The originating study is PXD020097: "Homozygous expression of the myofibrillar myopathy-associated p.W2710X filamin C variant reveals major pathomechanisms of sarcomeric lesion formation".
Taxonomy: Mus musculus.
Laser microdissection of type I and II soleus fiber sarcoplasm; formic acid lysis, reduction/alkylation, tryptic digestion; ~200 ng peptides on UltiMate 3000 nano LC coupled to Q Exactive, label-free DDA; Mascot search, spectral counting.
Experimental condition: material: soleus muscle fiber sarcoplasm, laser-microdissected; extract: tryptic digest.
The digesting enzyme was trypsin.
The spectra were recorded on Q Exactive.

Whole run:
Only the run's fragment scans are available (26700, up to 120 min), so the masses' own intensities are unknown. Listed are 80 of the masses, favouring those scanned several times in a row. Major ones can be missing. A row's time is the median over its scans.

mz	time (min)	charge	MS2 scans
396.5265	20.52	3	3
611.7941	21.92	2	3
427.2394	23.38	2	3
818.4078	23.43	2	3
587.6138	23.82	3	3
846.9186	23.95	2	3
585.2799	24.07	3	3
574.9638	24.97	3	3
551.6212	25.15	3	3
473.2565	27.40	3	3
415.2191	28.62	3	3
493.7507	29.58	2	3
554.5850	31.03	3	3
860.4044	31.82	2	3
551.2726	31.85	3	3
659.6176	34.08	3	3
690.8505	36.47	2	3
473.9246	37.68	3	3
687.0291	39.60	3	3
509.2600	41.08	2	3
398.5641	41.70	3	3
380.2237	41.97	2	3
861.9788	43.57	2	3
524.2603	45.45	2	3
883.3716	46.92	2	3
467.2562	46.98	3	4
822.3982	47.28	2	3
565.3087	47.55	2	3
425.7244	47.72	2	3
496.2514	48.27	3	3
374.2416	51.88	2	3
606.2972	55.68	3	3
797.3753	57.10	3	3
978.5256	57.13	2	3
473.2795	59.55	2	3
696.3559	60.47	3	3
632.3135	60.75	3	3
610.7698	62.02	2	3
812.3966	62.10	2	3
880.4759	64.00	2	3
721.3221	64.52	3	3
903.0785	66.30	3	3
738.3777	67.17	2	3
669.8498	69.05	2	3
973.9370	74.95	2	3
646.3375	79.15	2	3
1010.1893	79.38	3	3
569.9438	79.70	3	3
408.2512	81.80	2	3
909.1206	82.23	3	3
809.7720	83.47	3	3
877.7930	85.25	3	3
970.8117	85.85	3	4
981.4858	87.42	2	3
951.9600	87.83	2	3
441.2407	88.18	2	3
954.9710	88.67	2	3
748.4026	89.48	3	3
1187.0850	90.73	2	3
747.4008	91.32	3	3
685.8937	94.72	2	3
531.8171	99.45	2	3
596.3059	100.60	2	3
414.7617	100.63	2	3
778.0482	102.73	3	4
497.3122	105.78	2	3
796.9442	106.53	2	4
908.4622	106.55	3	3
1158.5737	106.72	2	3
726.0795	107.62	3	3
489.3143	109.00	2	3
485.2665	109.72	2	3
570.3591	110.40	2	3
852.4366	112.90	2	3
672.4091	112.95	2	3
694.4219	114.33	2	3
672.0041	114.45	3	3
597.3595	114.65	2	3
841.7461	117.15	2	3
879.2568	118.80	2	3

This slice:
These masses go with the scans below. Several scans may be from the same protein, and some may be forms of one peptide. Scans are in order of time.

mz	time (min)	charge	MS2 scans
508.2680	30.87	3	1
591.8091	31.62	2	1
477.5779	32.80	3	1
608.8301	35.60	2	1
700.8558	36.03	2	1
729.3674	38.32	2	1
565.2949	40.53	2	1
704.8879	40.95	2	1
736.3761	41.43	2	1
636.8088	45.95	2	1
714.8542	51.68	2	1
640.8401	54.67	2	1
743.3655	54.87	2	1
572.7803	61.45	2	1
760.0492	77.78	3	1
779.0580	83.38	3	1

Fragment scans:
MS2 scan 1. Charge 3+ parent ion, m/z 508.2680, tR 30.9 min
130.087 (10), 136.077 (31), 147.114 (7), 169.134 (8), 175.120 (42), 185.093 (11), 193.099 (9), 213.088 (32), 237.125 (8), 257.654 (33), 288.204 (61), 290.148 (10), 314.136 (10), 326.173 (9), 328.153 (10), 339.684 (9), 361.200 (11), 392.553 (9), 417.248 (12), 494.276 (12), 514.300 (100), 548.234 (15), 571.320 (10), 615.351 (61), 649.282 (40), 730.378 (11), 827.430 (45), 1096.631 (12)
Suggested sequence: DKIHTTPDTPEIR, almost certain
From: Nebulin (Neb, A0A571BF58)
Marked peaks:
* 175.120 = y1
* 288.204 = y2
* 417.248 = y3
* 514.300 = y4
* 257.654 = y4²⁺
* 615.351 = y5
* 730.378 = y6
* 827.430 = y7
* 494.276 = b4
* 339.684 = b6-H2O²⁺
* 185.093 = int PD-CO
* 213.088 = int PD
* 314.136 = int TPD
* 328.153 = int TPE

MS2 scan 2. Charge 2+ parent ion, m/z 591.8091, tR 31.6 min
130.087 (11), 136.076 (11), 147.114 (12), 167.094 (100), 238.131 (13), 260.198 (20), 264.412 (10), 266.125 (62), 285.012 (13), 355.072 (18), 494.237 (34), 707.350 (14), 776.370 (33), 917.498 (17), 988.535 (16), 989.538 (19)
Suggested sequence: H(+57.02)ADLVNSELK, more likely than not; else (+57.02)-HADLVNSELK, less likely
The site of the modification is ambiguous.
From: Nebulin (Neb, A0A571BF58)
Marked peaks, assuming the first:
* 147.114 = y1
* 260.198 = y2
* 917.498 = y8
* 988.535 = y9
* 266.125 = b2
* 494.237 = b4
* 707.350 = b6
* 130.087 = y1-NH3
* 776.370 = b7-H2O
* 167.094 = a1
* 238.131 = a2
* 989.538 = y9 isotope

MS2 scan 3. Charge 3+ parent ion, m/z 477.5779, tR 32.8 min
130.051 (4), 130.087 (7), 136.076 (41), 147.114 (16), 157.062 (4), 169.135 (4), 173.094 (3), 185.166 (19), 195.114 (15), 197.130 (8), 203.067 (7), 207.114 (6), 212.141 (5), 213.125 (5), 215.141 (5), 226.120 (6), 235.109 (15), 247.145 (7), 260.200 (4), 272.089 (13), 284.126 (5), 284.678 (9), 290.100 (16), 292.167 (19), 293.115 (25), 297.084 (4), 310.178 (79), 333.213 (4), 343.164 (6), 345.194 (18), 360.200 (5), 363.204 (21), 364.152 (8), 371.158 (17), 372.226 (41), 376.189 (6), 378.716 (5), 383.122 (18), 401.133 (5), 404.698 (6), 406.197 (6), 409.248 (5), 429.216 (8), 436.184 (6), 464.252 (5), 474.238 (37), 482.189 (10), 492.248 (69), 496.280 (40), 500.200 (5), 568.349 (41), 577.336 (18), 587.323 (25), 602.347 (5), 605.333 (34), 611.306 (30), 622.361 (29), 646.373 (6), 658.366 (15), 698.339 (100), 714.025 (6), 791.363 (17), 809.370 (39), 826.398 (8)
Suggested sequence: KAYELQSDSVYK, almost certain
From: Nebulin (Neb, A0A571BF58)
Marked peaks:
* 147.114 = y1
* 310.178 = y2
* 409.248 = y3
* 496.280 = y4
* 611.306 = y5
* 698.339 = y6
* 826.398 = y7
* 363.204 = b3
* 492.248 = b4
* 605.333 = b5
* 130.087 = y1-NH3
* 292.167 = y2-H2O
* 809.370 = y7-NH3
* 404.698 = y7-H2O²⁺
* 345.194 = b3-H2O
* 474.238 = b4-H2O
* 587.323 = b5-H2O
* 464.252 = a4
* 577.336 = a5
* 203.067 = int SD
* 207.114 = int AY-CO
* 235.109 = int AY
* 272.089 = int SDS-H2O
* 290.100 = int SDS
* 293.115 = int YE
* 364.152 = int AYE
* 406.197 = int YEL
* 136.076 = immonium Y

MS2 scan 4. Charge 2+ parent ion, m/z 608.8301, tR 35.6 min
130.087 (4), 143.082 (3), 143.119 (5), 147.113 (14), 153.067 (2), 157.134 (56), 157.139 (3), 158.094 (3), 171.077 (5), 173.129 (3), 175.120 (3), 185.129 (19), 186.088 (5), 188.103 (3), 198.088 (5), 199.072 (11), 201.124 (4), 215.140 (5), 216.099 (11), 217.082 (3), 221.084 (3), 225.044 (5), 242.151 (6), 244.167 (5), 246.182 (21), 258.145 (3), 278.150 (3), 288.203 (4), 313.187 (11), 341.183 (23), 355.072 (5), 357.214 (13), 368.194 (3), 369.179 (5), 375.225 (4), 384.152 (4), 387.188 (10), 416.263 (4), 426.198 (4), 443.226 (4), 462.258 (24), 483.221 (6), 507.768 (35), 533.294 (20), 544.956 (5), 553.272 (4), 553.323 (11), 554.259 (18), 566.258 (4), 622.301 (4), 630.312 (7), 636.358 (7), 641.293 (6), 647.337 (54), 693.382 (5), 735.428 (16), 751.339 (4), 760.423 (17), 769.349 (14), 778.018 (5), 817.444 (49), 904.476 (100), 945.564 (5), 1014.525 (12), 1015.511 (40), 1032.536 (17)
Suggested sequence: ALQSGINASEVK, almost certain
From: Nebulin (Neb, A0A571BF58)
Marked peaks:
* 147.113 = y1
* 246.182 = y2
* 375.225 = y3
* 462.258 = y4
* 533.294 = y5
* 647.337 = y6
* 760.423 = y7
* 817.444 = y8
* 904.476 = y9
* 1032.536 = y10
* 185.129 = b2
* 313.187 = b3
* 130.087 = y1-NH3
* 357.214 = y3-H2O
* 630.312 = y6-NH3
* 1014.525 = y10-H2O
* 1015.511 = y10-NH3
* 507.768 = y10-H2O²⁺
* 157.134 = a2
* 158.094 = int NA-CO
* 186.088 = int NA
* 188.103 = int QS-CO
* 198.088 = int QS-H2O
* 199.072 = int SE-H2O
* 216.099 = int QS
* 217.082 = int SE
* 242.151 = int LQ
* 258.145 = int SGI
* 387.188 = int ASEV

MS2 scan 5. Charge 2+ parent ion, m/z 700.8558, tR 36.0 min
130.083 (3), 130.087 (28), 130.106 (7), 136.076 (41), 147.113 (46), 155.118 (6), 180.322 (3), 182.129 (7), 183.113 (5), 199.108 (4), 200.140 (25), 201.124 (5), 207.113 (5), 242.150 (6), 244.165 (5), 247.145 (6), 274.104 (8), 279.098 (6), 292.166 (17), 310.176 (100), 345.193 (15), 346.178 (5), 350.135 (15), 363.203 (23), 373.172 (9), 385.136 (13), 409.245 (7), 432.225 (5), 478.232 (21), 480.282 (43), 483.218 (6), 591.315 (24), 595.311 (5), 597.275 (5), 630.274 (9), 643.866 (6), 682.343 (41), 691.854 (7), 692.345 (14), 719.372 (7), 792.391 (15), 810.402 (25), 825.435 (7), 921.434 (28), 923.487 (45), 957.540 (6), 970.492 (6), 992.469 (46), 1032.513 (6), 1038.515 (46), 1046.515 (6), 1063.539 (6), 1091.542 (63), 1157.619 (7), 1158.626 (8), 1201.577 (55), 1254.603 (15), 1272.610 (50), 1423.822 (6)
Suggested sequence: KAYDLQSDAVYK, almost certain
From: Nebulin (Neb, A0A571BF58)
Marked peaks:
* 147.113 = y1
* 310.176 = y2
* 409.245 = y3
* 480.282 = y4
* 595.311 = y5
* 682.343 = y6
* 810.402 = y7
* 923.487 = y8
* 1038.515 = y9
* 1201.577 = y10
* 1272.610 = y11
* 200.140 = b2
* 363.203 = b3
* 478.232 = b4
* 591.315 = b5
* 719.372 = b6
* 921.434 = b8
* 992.469 = b9
* 1091.542 = b10
* 1254.603 = b11
* 130.087 = y1-NH3
* 292.166 = y2-H2O
* 792.391 = y7-H2O
* 182.129 = b2-H2O
* 183.113 = b2-NH3
* 345.193 = b3-H2O
* 346.178 = b3-NH3
* 1063.539 = a10
* 691.854 = parent-H2O²⁺
* 692.345 = parent-NH3²⁺
* 242.150 = int LQ
* 274.104 = int SDA
* 279.098 = int YD
* 350.135 = int AYD
* 373.172 = int SDAV
* 136.076 = immonium Y

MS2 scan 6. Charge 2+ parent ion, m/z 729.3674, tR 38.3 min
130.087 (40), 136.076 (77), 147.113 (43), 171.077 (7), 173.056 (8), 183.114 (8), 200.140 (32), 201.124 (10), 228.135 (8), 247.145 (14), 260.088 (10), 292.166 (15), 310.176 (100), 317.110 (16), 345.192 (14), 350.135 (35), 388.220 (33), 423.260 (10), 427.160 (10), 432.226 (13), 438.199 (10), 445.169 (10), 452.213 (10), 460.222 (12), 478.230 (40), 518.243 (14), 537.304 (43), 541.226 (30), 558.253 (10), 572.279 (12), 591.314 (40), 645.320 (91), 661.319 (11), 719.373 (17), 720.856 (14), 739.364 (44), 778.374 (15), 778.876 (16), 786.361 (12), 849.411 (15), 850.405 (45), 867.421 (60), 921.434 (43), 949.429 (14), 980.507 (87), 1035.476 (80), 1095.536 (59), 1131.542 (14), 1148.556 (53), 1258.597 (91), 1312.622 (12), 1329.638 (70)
Suggested sequence: KAYDLQSDNLYK, almost certain
From: Nebulin (Neb, A0A571BF58)
Marked peaks:
* 147.113 = y1
* 310.176 = y2
* 423.260 = y3
* 537.304 = y4
* 739.364 = y6
* 867.421 = y7
* 980.507 = y8
* 1095.536 = y9
* 1258.597 = y10
* 1329.638 = y11
* 200.140 = b2
* 478.230 = b4
* 591.314 = b5
* 719.373 = b6
* 921.434 = b8
* 1035.476 = b9
* 518.243 = b9²⁺
* 1148.556 = b10
* 130.087 = y1-NH3
* 292.166 = y2-H2O
* 849.411 = y7-H2O
* 183.114 = b2-NH3
* 345.192 = b3-H2O
* 460.222 = b4-H2O
* 452.213 = b8-H2O²⁺
* 1131.542 = b10-NH3
* 720.856 = parent-NH3²⁺
* 228.135 = int NL
* 317.110 = int SDN
* 350.135 = int AYD
* 445.169 = int QSDN
* 136.076 = immonium Y

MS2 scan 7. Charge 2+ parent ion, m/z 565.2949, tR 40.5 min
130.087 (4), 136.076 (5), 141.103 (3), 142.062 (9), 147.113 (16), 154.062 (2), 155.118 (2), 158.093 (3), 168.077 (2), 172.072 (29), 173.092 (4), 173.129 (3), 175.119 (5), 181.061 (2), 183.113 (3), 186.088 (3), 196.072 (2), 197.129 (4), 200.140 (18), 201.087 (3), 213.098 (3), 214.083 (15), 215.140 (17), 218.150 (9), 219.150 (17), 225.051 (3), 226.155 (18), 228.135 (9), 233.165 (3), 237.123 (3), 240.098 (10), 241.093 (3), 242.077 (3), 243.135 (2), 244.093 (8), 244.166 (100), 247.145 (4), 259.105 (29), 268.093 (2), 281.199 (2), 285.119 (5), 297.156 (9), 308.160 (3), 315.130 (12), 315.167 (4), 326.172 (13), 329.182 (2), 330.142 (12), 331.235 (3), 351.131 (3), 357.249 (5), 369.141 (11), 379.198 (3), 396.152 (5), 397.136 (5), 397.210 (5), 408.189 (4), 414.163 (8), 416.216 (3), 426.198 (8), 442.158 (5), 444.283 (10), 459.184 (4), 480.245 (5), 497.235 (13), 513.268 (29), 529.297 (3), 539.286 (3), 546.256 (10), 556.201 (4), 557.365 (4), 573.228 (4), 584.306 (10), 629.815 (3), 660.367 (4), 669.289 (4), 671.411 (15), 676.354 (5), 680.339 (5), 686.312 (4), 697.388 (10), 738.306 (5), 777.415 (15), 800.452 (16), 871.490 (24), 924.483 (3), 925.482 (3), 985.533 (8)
Suggested sequence: (+57.02)-SNAENISIPK, highly likely
From: Nebulin (Neb, A0A571BF58)
Marked peaks:
* 147.113 = y1
* 244.166 = y2
* 357.249 = y3
* 444.283 = y4
* 557.365 = y5
* 671.411 = y6
* 800.452 = y7
* 871.490 = y8
* 985.533 = y9
* 259.105 = b2
* 330.142 = b3
* 459.184 = b4
* 573.228 = b5
* 686.312 = b6
* 130.087 = y1-NH3
* 226.155 = y2-H2O
* 241.093 = b2-H2O
* 242.077 = b2-NH3
* 442.158 = b4-NH3
* 556.201 = b5-NH3
* 669.289 = b6-NH3
* 297.156 = int NIS-H2O
* 315.130 = int NAE
* 315.167 = int NIS

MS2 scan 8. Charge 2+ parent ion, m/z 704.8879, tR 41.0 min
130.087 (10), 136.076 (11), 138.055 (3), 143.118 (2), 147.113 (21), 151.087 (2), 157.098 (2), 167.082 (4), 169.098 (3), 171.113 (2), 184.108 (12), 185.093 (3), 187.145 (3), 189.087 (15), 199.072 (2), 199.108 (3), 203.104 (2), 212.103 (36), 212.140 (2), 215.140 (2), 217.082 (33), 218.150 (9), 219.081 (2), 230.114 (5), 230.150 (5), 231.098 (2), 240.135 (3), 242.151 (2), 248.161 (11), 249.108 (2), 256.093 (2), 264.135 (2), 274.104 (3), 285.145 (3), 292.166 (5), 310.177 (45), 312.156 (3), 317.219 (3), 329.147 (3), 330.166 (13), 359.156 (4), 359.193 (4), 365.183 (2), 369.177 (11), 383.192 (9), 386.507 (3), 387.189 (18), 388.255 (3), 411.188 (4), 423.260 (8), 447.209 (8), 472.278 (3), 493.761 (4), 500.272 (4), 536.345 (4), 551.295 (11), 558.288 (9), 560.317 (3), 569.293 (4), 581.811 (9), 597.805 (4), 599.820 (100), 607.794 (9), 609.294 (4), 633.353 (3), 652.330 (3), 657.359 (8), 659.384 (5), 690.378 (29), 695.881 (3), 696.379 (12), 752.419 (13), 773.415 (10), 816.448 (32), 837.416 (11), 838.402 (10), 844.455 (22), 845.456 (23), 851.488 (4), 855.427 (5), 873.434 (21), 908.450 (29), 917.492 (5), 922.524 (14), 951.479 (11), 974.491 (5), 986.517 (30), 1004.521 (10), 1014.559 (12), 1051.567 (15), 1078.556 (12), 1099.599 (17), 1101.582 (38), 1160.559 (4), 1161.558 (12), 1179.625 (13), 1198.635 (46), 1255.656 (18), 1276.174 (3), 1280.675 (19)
Suggested sequence: KTQEAVSELIYK, almost certain
From: Nebulin (Neb, A0A571BF58)
Marked peaks:
* 147.113 = y1
* 310.177 = y2
* 423.260 = y3
* 536.345 = y4
* 752.419 = y6
* 851.488 = y7
* 922.524 = y8
* 1051.567 = y9
* 1179.625 = y10
* 1280.675 = y11
* 230.150 = b2
* 558.288 = b5
* 657.359 = b6
* 873.434 = b8
* 986.517 = b9
* 493.761 = b9²⁺
* 1099.599 = b10
* 130.087 = y1-NH3
* 292.166 = y2-H2O
* 212.140 = b2-H2O
* 855.427 = b8-H2O
* 695.881 = parent-H2O²⁺
* 696.379 = parent-NH3²⁺
* 329.147 = int QEA
* 359.156 = int TQE
* 136.076 = immonium Y
Probable co-eluting peptide: SEIGIAM(+15.99)GSGTAVAK, charge 2, m/z 704.36; its peaks: b2 217.082, y2 218.150, y3 317.219, b3 330.166, b4 387.189, y4 388.255, b5 500.272, y7 633.353, y8 690.378, y9 837.416, y10 908.450, y12 1078.556

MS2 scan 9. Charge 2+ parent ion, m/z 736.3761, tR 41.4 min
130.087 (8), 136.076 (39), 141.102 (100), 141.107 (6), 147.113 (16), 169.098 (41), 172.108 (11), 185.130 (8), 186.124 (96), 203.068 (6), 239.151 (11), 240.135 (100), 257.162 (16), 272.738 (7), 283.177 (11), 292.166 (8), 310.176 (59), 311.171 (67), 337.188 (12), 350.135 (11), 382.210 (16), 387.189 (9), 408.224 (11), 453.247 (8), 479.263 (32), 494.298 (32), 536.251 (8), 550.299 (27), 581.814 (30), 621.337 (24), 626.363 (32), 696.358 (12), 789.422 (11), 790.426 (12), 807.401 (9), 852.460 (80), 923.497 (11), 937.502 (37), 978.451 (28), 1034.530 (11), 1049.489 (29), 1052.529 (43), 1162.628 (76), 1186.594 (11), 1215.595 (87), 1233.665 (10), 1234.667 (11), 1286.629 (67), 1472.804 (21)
Suggested sequence: (+57.02)-KAYDLQSDAIYK, more likely than not; else K(+57.02)AYDLQSDAIYK, less likely
The site of the modification is ambiguous.
From: Nebulin (Neb, A0A571BF58)
Marked peaks, assuming the first:
* 147.113 = y1
* 310.176 = y2
* 494.298 = y4
* 696.358 = y6
* 937.502 = y8
* 1052.529 = y9
* 1215.595 = y10
* 1286.629 = y11
* 186.124 = b1
* 257.162 = b2
* 978.451 = b8
* 1049.489 = b9
* 130.087 = y1-NH3
* 292.166 = y2-H2O
* 239.151 = b2-H2O
* 240.135 = b2-NH3
* 185.130 = int AI
* 203.068 = int SD
* 350.135 = int AYD
* 387.189 = int SDAI
* 136.076 = immonium Y

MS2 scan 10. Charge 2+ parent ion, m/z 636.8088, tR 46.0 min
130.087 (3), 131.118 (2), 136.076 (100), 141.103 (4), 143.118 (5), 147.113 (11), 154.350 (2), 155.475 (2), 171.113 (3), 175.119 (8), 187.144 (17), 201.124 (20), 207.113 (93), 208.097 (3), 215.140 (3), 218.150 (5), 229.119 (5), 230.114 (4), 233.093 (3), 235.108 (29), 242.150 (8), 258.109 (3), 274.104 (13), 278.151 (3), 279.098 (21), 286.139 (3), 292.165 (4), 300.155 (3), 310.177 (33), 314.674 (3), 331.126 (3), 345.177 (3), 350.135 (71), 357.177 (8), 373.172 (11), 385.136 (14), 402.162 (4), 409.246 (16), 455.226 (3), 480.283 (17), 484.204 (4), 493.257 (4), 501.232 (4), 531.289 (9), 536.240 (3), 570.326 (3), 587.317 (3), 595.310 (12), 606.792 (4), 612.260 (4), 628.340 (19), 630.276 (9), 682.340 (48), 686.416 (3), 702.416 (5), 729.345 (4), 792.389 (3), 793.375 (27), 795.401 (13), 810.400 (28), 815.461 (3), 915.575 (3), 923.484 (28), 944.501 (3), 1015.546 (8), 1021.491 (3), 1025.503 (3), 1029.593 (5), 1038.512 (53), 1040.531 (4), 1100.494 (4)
Relative to scan 5, the neutral mass is about 128.09 Da lighter. Recurring here: scan 5's y2, y3, y4, y5, y6, y7, y8 and y9. Shifted by that mass: that scan's b3 to 235.108 (b2 here), b4 to 350.135 (b3 here).
Suggested sequence: AYDLQSDAVYK, almost certain
From: Nebulin (Neb, A0A571BF58)
Marked peaks:
* 147.113 = y1
* 310.177 = y2
* 409.246 = y3
* 480.283 = y4
* 595.310 = y5
* 682.340 = y6
* 810.400 = y7
* 923.484 = y8
* 1038.512 = y9
* 235.108 = b2
* 350.135 = b3
* 130.087 = y1-NH3
* 292.165 = y2-H2O
* 792.389 = y7-H2O
* 793.375 = y7-NH3
* 1021.491 = y9-NH3
* 207.113 = a2
* 143.118 = int AV-CO
* 171.113 = int AV
* 201.124 = int DL-CO
* 229.119 = int DL
* 242.150 = int LQ
* 274.104 = int SDA
* 279.098 = int YD
* 286.139 = int DAV
* 331.126 = int QSD
* 357.177 = int DLQ
* 373.172 = int SDAV
* 402.162 = int QSDA
* 136.076 = immonium Y

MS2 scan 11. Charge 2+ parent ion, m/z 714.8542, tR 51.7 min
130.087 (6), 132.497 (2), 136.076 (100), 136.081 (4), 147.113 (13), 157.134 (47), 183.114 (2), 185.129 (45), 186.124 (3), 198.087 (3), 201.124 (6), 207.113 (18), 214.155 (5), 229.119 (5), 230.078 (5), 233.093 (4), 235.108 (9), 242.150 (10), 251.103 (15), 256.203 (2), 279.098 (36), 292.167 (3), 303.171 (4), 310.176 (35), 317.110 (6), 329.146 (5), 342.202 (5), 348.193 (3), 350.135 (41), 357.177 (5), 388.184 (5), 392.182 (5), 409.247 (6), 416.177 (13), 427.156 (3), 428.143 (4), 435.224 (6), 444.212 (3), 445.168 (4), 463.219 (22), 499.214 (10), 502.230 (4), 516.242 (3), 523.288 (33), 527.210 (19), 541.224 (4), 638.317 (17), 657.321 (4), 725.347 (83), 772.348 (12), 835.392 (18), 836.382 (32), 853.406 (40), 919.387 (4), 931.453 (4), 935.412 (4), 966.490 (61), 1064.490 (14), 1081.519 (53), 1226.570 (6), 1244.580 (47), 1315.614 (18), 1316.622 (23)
Suggested sequence: IAYDLQSDNVYK, almost certain
From: Nebulin (Neb, A0A571BF58)
Marked peaks:
* 147.113 = y1
* 310.176 = y2
* 409.247 = y3
* 523.288 = y4
* 638.317 = y5
* 725.347 = y6
* 853.406 = y7
* 966.490 = y8
* 1081.519 = y9
* 1244.580 = y10
* 1315.614 = y11
* 185.129 = b2
* 348.193 = b3
* 463.219 = b4
* 130.087 = y1-NH3
* 292.167 = y2-H2O
* 835.392 = y7-H2O
* 836.382 = y7-NH3
* 1064.490 = y9-NH3
* 1226.570 = y10-H2O
* 157.134 = a2
* 435.224 = a4
* 201.124 = int DL-CO
* 207.113 = int AY-CO
* 214.155 = int LQ-CO
* 229.119 = int DL
* 230.078 = int DN
* 235.108 = int AY
* 242.150 = int LQ
* 251.103 = int YD-CO
* 279.098 = int YD
* 317.110 = int SDN
* 329.146 = int DNV
* 350.135 = int AYD
* 357.177 = int DLQ
* 392.182 = int YDL
* 416.177 = int SDNV
* 444.212 = int DLQS
* 445.168 = int QSDN
* 136.076 = immonium Y
* 1316.622 = y11 isotope

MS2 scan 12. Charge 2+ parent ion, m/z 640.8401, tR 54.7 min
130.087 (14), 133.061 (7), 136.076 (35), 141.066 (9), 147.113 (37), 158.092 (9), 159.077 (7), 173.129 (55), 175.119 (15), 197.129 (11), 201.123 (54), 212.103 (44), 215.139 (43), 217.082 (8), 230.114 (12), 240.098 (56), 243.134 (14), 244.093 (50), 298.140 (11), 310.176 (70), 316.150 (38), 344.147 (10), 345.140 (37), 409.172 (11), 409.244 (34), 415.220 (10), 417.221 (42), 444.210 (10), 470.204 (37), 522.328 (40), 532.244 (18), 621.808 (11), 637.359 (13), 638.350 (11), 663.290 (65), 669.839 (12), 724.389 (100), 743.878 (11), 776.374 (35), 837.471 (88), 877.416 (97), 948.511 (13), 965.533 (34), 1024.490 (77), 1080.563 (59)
Suggested sequence: VTDQISDIVYK, almost certain
From: Nebulin (Neb, A0A571BF58)
Marked peaks:
* 147.113 = y1
* 310.176 = y2
* 409.244 = y3
* 522.328 = y4
* 637.359 = y5
* 724.389 = y6
* 837.471 = y7
* 965.533 = y8
* 1080.563 = y9
* 201.123 = b2
* 316.150 = b3
* 444.210 = b4
* 130.087 = y1-NH3
* 948.511 = y8-NH3
* 298.140 = b3-H2O
* 173.129 = a2
* 217.082 = int TD
* 244.093 = int DQ
* 345.140 = int TDQ
* 415.220 = int SDIV
* 136.076 = immonium Y

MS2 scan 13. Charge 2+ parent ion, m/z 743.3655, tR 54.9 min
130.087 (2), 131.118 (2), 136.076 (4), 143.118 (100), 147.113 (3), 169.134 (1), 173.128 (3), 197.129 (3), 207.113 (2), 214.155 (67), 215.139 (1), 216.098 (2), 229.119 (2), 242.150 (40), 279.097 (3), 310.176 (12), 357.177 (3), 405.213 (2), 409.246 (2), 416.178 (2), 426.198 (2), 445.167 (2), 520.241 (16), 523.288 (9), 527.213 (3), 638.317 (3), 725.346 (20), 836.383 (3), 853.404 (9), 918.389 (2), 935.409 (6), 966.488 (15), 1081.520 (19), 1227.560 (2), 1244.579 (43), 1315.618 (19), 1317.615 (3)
Against scan 11, this peptide measures about 57.02 Da heavier. Recurring here: scan 11's y4, y5, y6, y7, y8, y9, y10 and y11. Shifted by that mass: scan 11's b2 to 242.150, b3 to 405.213, b4 to 520.241.
Suggested sequence: (+57.02)-IAYDLQSDNVYK, more likely than not
From: Nebulin (Neb, A0A571BF58), if the peptide is right
Marked peaks:
* 147.113 = y1
* 310.176 = y2
* 409.246 = y3
* 523.288 = y4
* 638.317 = y5
* 725.346 = y6
* 853.404 = y7
* 966.488 = y8
* 1081.520 = y9
* 1244.579 = y10
* 1315.618 = y11
* 242.150 = b2
* 405.213 = b3
* 520.241 = b4
* 130.087 = y1-NH3
* 836.383 = y7-NH3
* 1227.560 = y10-NH3
* 143.118 = a1
* 214.155 = a2
* 216.098 = int QS
* 229.119 = int DL
* 279.097 = int YD
* 357.177 = int DLQ
* 416.178 = int SDNV
* 445.167 = int QSDN
* 136.076 = immonium Y

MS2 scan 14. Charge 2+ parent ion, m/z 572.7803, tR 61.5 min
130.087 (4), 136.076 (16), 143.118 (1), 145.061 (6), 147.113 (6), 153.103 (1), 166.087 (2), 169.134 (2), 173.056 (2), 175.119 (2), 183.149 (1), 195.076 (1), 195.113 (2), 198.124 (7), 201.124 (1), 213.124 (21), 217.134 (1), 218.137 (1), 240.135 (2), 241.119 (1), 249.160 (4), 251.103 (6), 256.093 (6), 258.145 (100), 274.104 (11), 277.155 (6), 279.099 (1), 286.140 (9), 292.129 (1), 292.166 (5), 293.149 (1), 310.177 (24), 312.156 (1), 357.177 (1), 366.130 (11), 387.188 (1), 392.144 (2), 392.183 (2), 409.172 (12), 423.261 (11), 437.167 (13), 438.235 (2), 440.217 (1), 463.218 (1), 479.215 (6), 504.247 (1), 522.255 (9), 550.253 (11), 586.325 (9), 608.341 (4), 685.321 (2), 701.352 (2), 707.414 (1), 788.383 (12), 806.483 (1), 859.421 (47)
Suggested sequence: (+57.02)-DIASDYLYK, highly likely
From: Nebulin (Neb, A0A571BF58)
Marked peaks:
* 147.113 = y1
* 310.177 = y2
* 423.261 = y3
* 586.325 = y4
* 701.352 = y5
* 788.383 = y6
* 859.421 = y7
* 173.056 = b1
* 286.140 = b2
* 357.177 = b3
* 130.087 = y1-NH3
* 292.166 = y2-H2O
* 293.149 = y2-NH3
* 145.061 = a1
* 258.145 = a2
* 249.160 = int YL-CO
* 251.103 = int DY-CO
* 256.093 = int ASD-H2O
* 274.104 = int ASD
* 277.155 = int YL
* 279.099 = int DY
* 366.130 = int SDY
* 387.188 = int IASD
* 392.183 = int DYL
* 437.167 = int ASDY
* 440.217 = int YLY
* 479.215 = int SDYL
* 136.076 = immonium Y

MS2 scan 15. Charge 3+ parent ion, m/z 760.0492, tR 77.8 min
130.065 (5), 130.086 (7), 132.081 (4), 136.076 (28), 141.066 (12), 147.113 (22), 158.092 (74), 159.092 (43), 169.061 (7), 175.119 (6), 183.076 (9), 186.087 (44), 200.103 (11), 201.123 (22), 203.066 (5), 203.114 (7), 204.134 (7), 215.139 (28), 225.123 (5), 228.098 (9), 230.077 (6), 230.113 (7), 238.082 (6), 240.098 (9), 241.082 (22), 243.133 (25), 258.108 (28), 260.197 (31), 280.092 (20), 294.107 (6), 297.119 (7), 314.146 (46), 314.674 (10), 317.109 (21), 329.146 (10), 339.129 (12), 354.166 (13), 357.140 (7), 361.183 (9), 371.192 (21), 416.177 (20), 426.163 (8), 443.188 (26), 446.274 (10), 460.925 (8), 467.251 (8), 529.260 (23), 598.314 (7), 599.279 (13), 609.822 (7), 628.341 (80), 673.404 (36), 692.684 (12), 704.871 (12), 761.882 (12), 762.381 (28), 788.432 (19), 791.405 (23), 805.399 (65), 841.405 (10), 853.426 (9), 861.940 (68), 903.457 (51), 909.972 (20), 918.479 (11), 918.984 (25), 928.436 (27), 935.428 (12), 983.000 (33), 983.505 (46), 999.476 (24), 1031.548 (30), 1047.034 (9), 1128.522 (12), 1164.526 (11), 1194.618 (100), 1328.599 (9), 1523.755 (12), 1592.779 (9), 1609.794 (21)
Suggested sequence: NAQEILSDNVYKDDLNWLK, almost certain
From: Nebulin (Neb, A0A571BF58)
Marked peaks:
* 147.113 = y1
* 260.197 = y2
* 446.274 = y3
* 673.404 = y5
* 788.432 = y6
* 903.457 = y7
* 1031.548 = y8
* 1194.618 = y9
* 761.882 = y12²⁺
* 1609.794 = y13
* 805.399 = y13²⁺
* 861.940 = y14²⁺
* 918.479 = y15²⁺
* 983.000 = y16²⁺
* 1047.034 = y17²⁺
* 186.087 = b2
* 314.146 = b3
* 443.188 = b4
* 130.086 = y1-NH3
* 853.426 = y14-NH3²⁺
* 909.972 = y15-NH3²⁺
* 169.061 = b2-NH3
* 297.119 = b3-NH3
* 426.163 = b4-NH3
* 158.092 = a2
* 200.103 = int AQ
* 201.123 = int LS
* 203.066 = int SD
* 215.139 = int EI-CO
* 225.123 = int EI-H2O
* 230.077 = int DN
* 230.113 = int QE-CO
* 240.098 = int QE-H2O
* 243.133 = int EI
* 258.108 = int QE
* 317.109 = int SDN
* 329.146 = int AQE
* 371.192 = int QEI
* 416.177 = int SDNV
* 136.076 = immonium Y
* 159.092 = immonium W
* 983.505 = y16²⁺ isotope

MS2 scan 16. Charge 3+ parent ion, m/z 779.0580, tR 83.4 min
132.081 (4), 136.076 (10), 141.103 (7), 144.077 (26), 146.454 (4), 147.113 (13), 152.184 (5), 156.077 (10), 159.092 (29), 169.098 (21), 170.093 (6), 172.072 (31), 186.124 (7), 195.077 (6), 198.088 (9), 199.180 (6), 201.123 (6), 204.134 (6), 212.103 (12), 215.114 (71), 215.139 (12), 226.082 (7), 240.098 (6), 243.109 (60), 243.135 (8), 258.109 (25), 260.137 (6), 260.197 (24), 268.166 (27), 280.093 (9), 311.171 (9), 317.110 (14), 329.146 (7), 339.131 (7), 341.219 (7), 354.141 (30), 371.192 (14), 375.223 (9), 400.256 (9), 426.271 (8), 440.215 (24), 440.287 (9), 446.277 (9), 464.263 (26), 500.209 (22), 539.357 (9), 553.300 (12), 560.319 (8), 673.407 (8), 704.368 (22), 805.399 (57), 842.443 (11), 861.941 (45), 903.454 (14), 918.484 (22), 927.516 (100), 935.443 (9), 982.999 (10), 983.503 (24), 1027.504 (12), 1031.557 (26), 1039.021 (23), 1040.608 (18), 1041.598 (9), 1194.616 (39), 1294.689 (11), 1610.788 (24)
Against scan 15, the neutral mass is about 57.03 Da heavier. The peaks in common include scan 15's y5, y7, y8, y9, y13²⁺, y14²⁺, y15²⁺ and y16²⁺. Shifted by that mass: scan 15's b2 to 243.109, b4 to 500.209.
Suggested sequence: (+57.02)-NAQEILSDNVYKDDLNWLK, more likely than not
From: Nebulin (Neb, A0A571BF58), if the peptide is right
Marked peaks:
* 147.113 = y1
* 260.197 = y2
* 446.277 = y3
* 560.319 = y4
* 673.407 = y5
* 903.454 = y7
* 1031.557 = y8
* 1194.616 = y9
* 704.368 = y11²⁺
* 805.399 = y13²⁺
* 861.941 = y14²⁺
* 918.484 = y15²⁺
* 982.999 = y16²⁺
* 172.072 = b1
* 243.109 = b2
* 500.209 = b4
* 226.082 = b2-NH3
* 354.141 = b3-NH3
* 144.077 = a1
* 215.114 = a2
* 201.123 = int LS
* 215.139 = int EI-CO
* 240.098 = int QE-H2O
* 243.135 = int EI
* 258.109 = int QE
* 317.110 = int SDN
* 329.146 = int AQE
* 371.192 = int QEI
* 136.076 = immonium Y
* 159.092 = immonium W

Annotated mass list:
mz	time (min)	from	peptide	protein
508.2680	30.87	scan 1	DKIHTTPDTPEIR	Neb
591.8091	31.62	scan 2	H(+57.02)ADLVNSELK (site uncertain)	Neb
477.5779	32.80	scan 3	KAYELQSDSVYK	Neb
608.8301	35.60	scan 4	ALQSGINASEVK	Neb
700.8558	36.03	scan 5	KAYDLQSDAVYK	Neb
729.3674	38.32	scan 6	KAYDLQSDNLYK	Neb
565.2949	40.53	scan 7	(+57.02)-SNAENISIPK	Neb
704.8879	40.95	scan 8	KTQEAVSELIYK	Neb
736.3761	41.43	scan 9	(+57.02)-KAYDLQSDAIYK (site uncertain)	Neb
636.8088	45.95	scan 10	AYDLQSDAVYK	Neb
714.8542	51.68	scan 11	IAYDLQSDNVYK	Neb
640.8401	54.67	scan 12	VTDQISDIVYK	Neb
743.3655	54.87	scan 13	(+57.02)-IAYDLQSDNVYK (uncertain)	Neb, if the peptide is right
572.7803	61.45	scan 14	(+57.02)-DIASDYLYK	Neb
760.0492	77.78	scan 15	NAQEILSDNVYKDDLNWLK	Neb
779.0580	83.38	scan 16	(+57.02)-NAQEILSDNVYKDDLNWLK (uncertain)	Neb, if the peptide is right

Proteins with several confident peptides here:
- Scans 1, 2, 3, 4, 5, 6, 7, 8, 9, 10, 11, 12, 14 and 15: 14 peptides of Nebulin (Neb, A0A571BF58). These scans cover residues 3612-3623, 3855-3866, 4098-4109, 4483-4491, 4584-4595, 4652-4661, 5068-5079, 5209-5218, 5313-5331, 5381-5392, 5559-5569, 5754-5766 and 5770-5781 of its 7523 residues. Scans 13 and 16 may belong here too.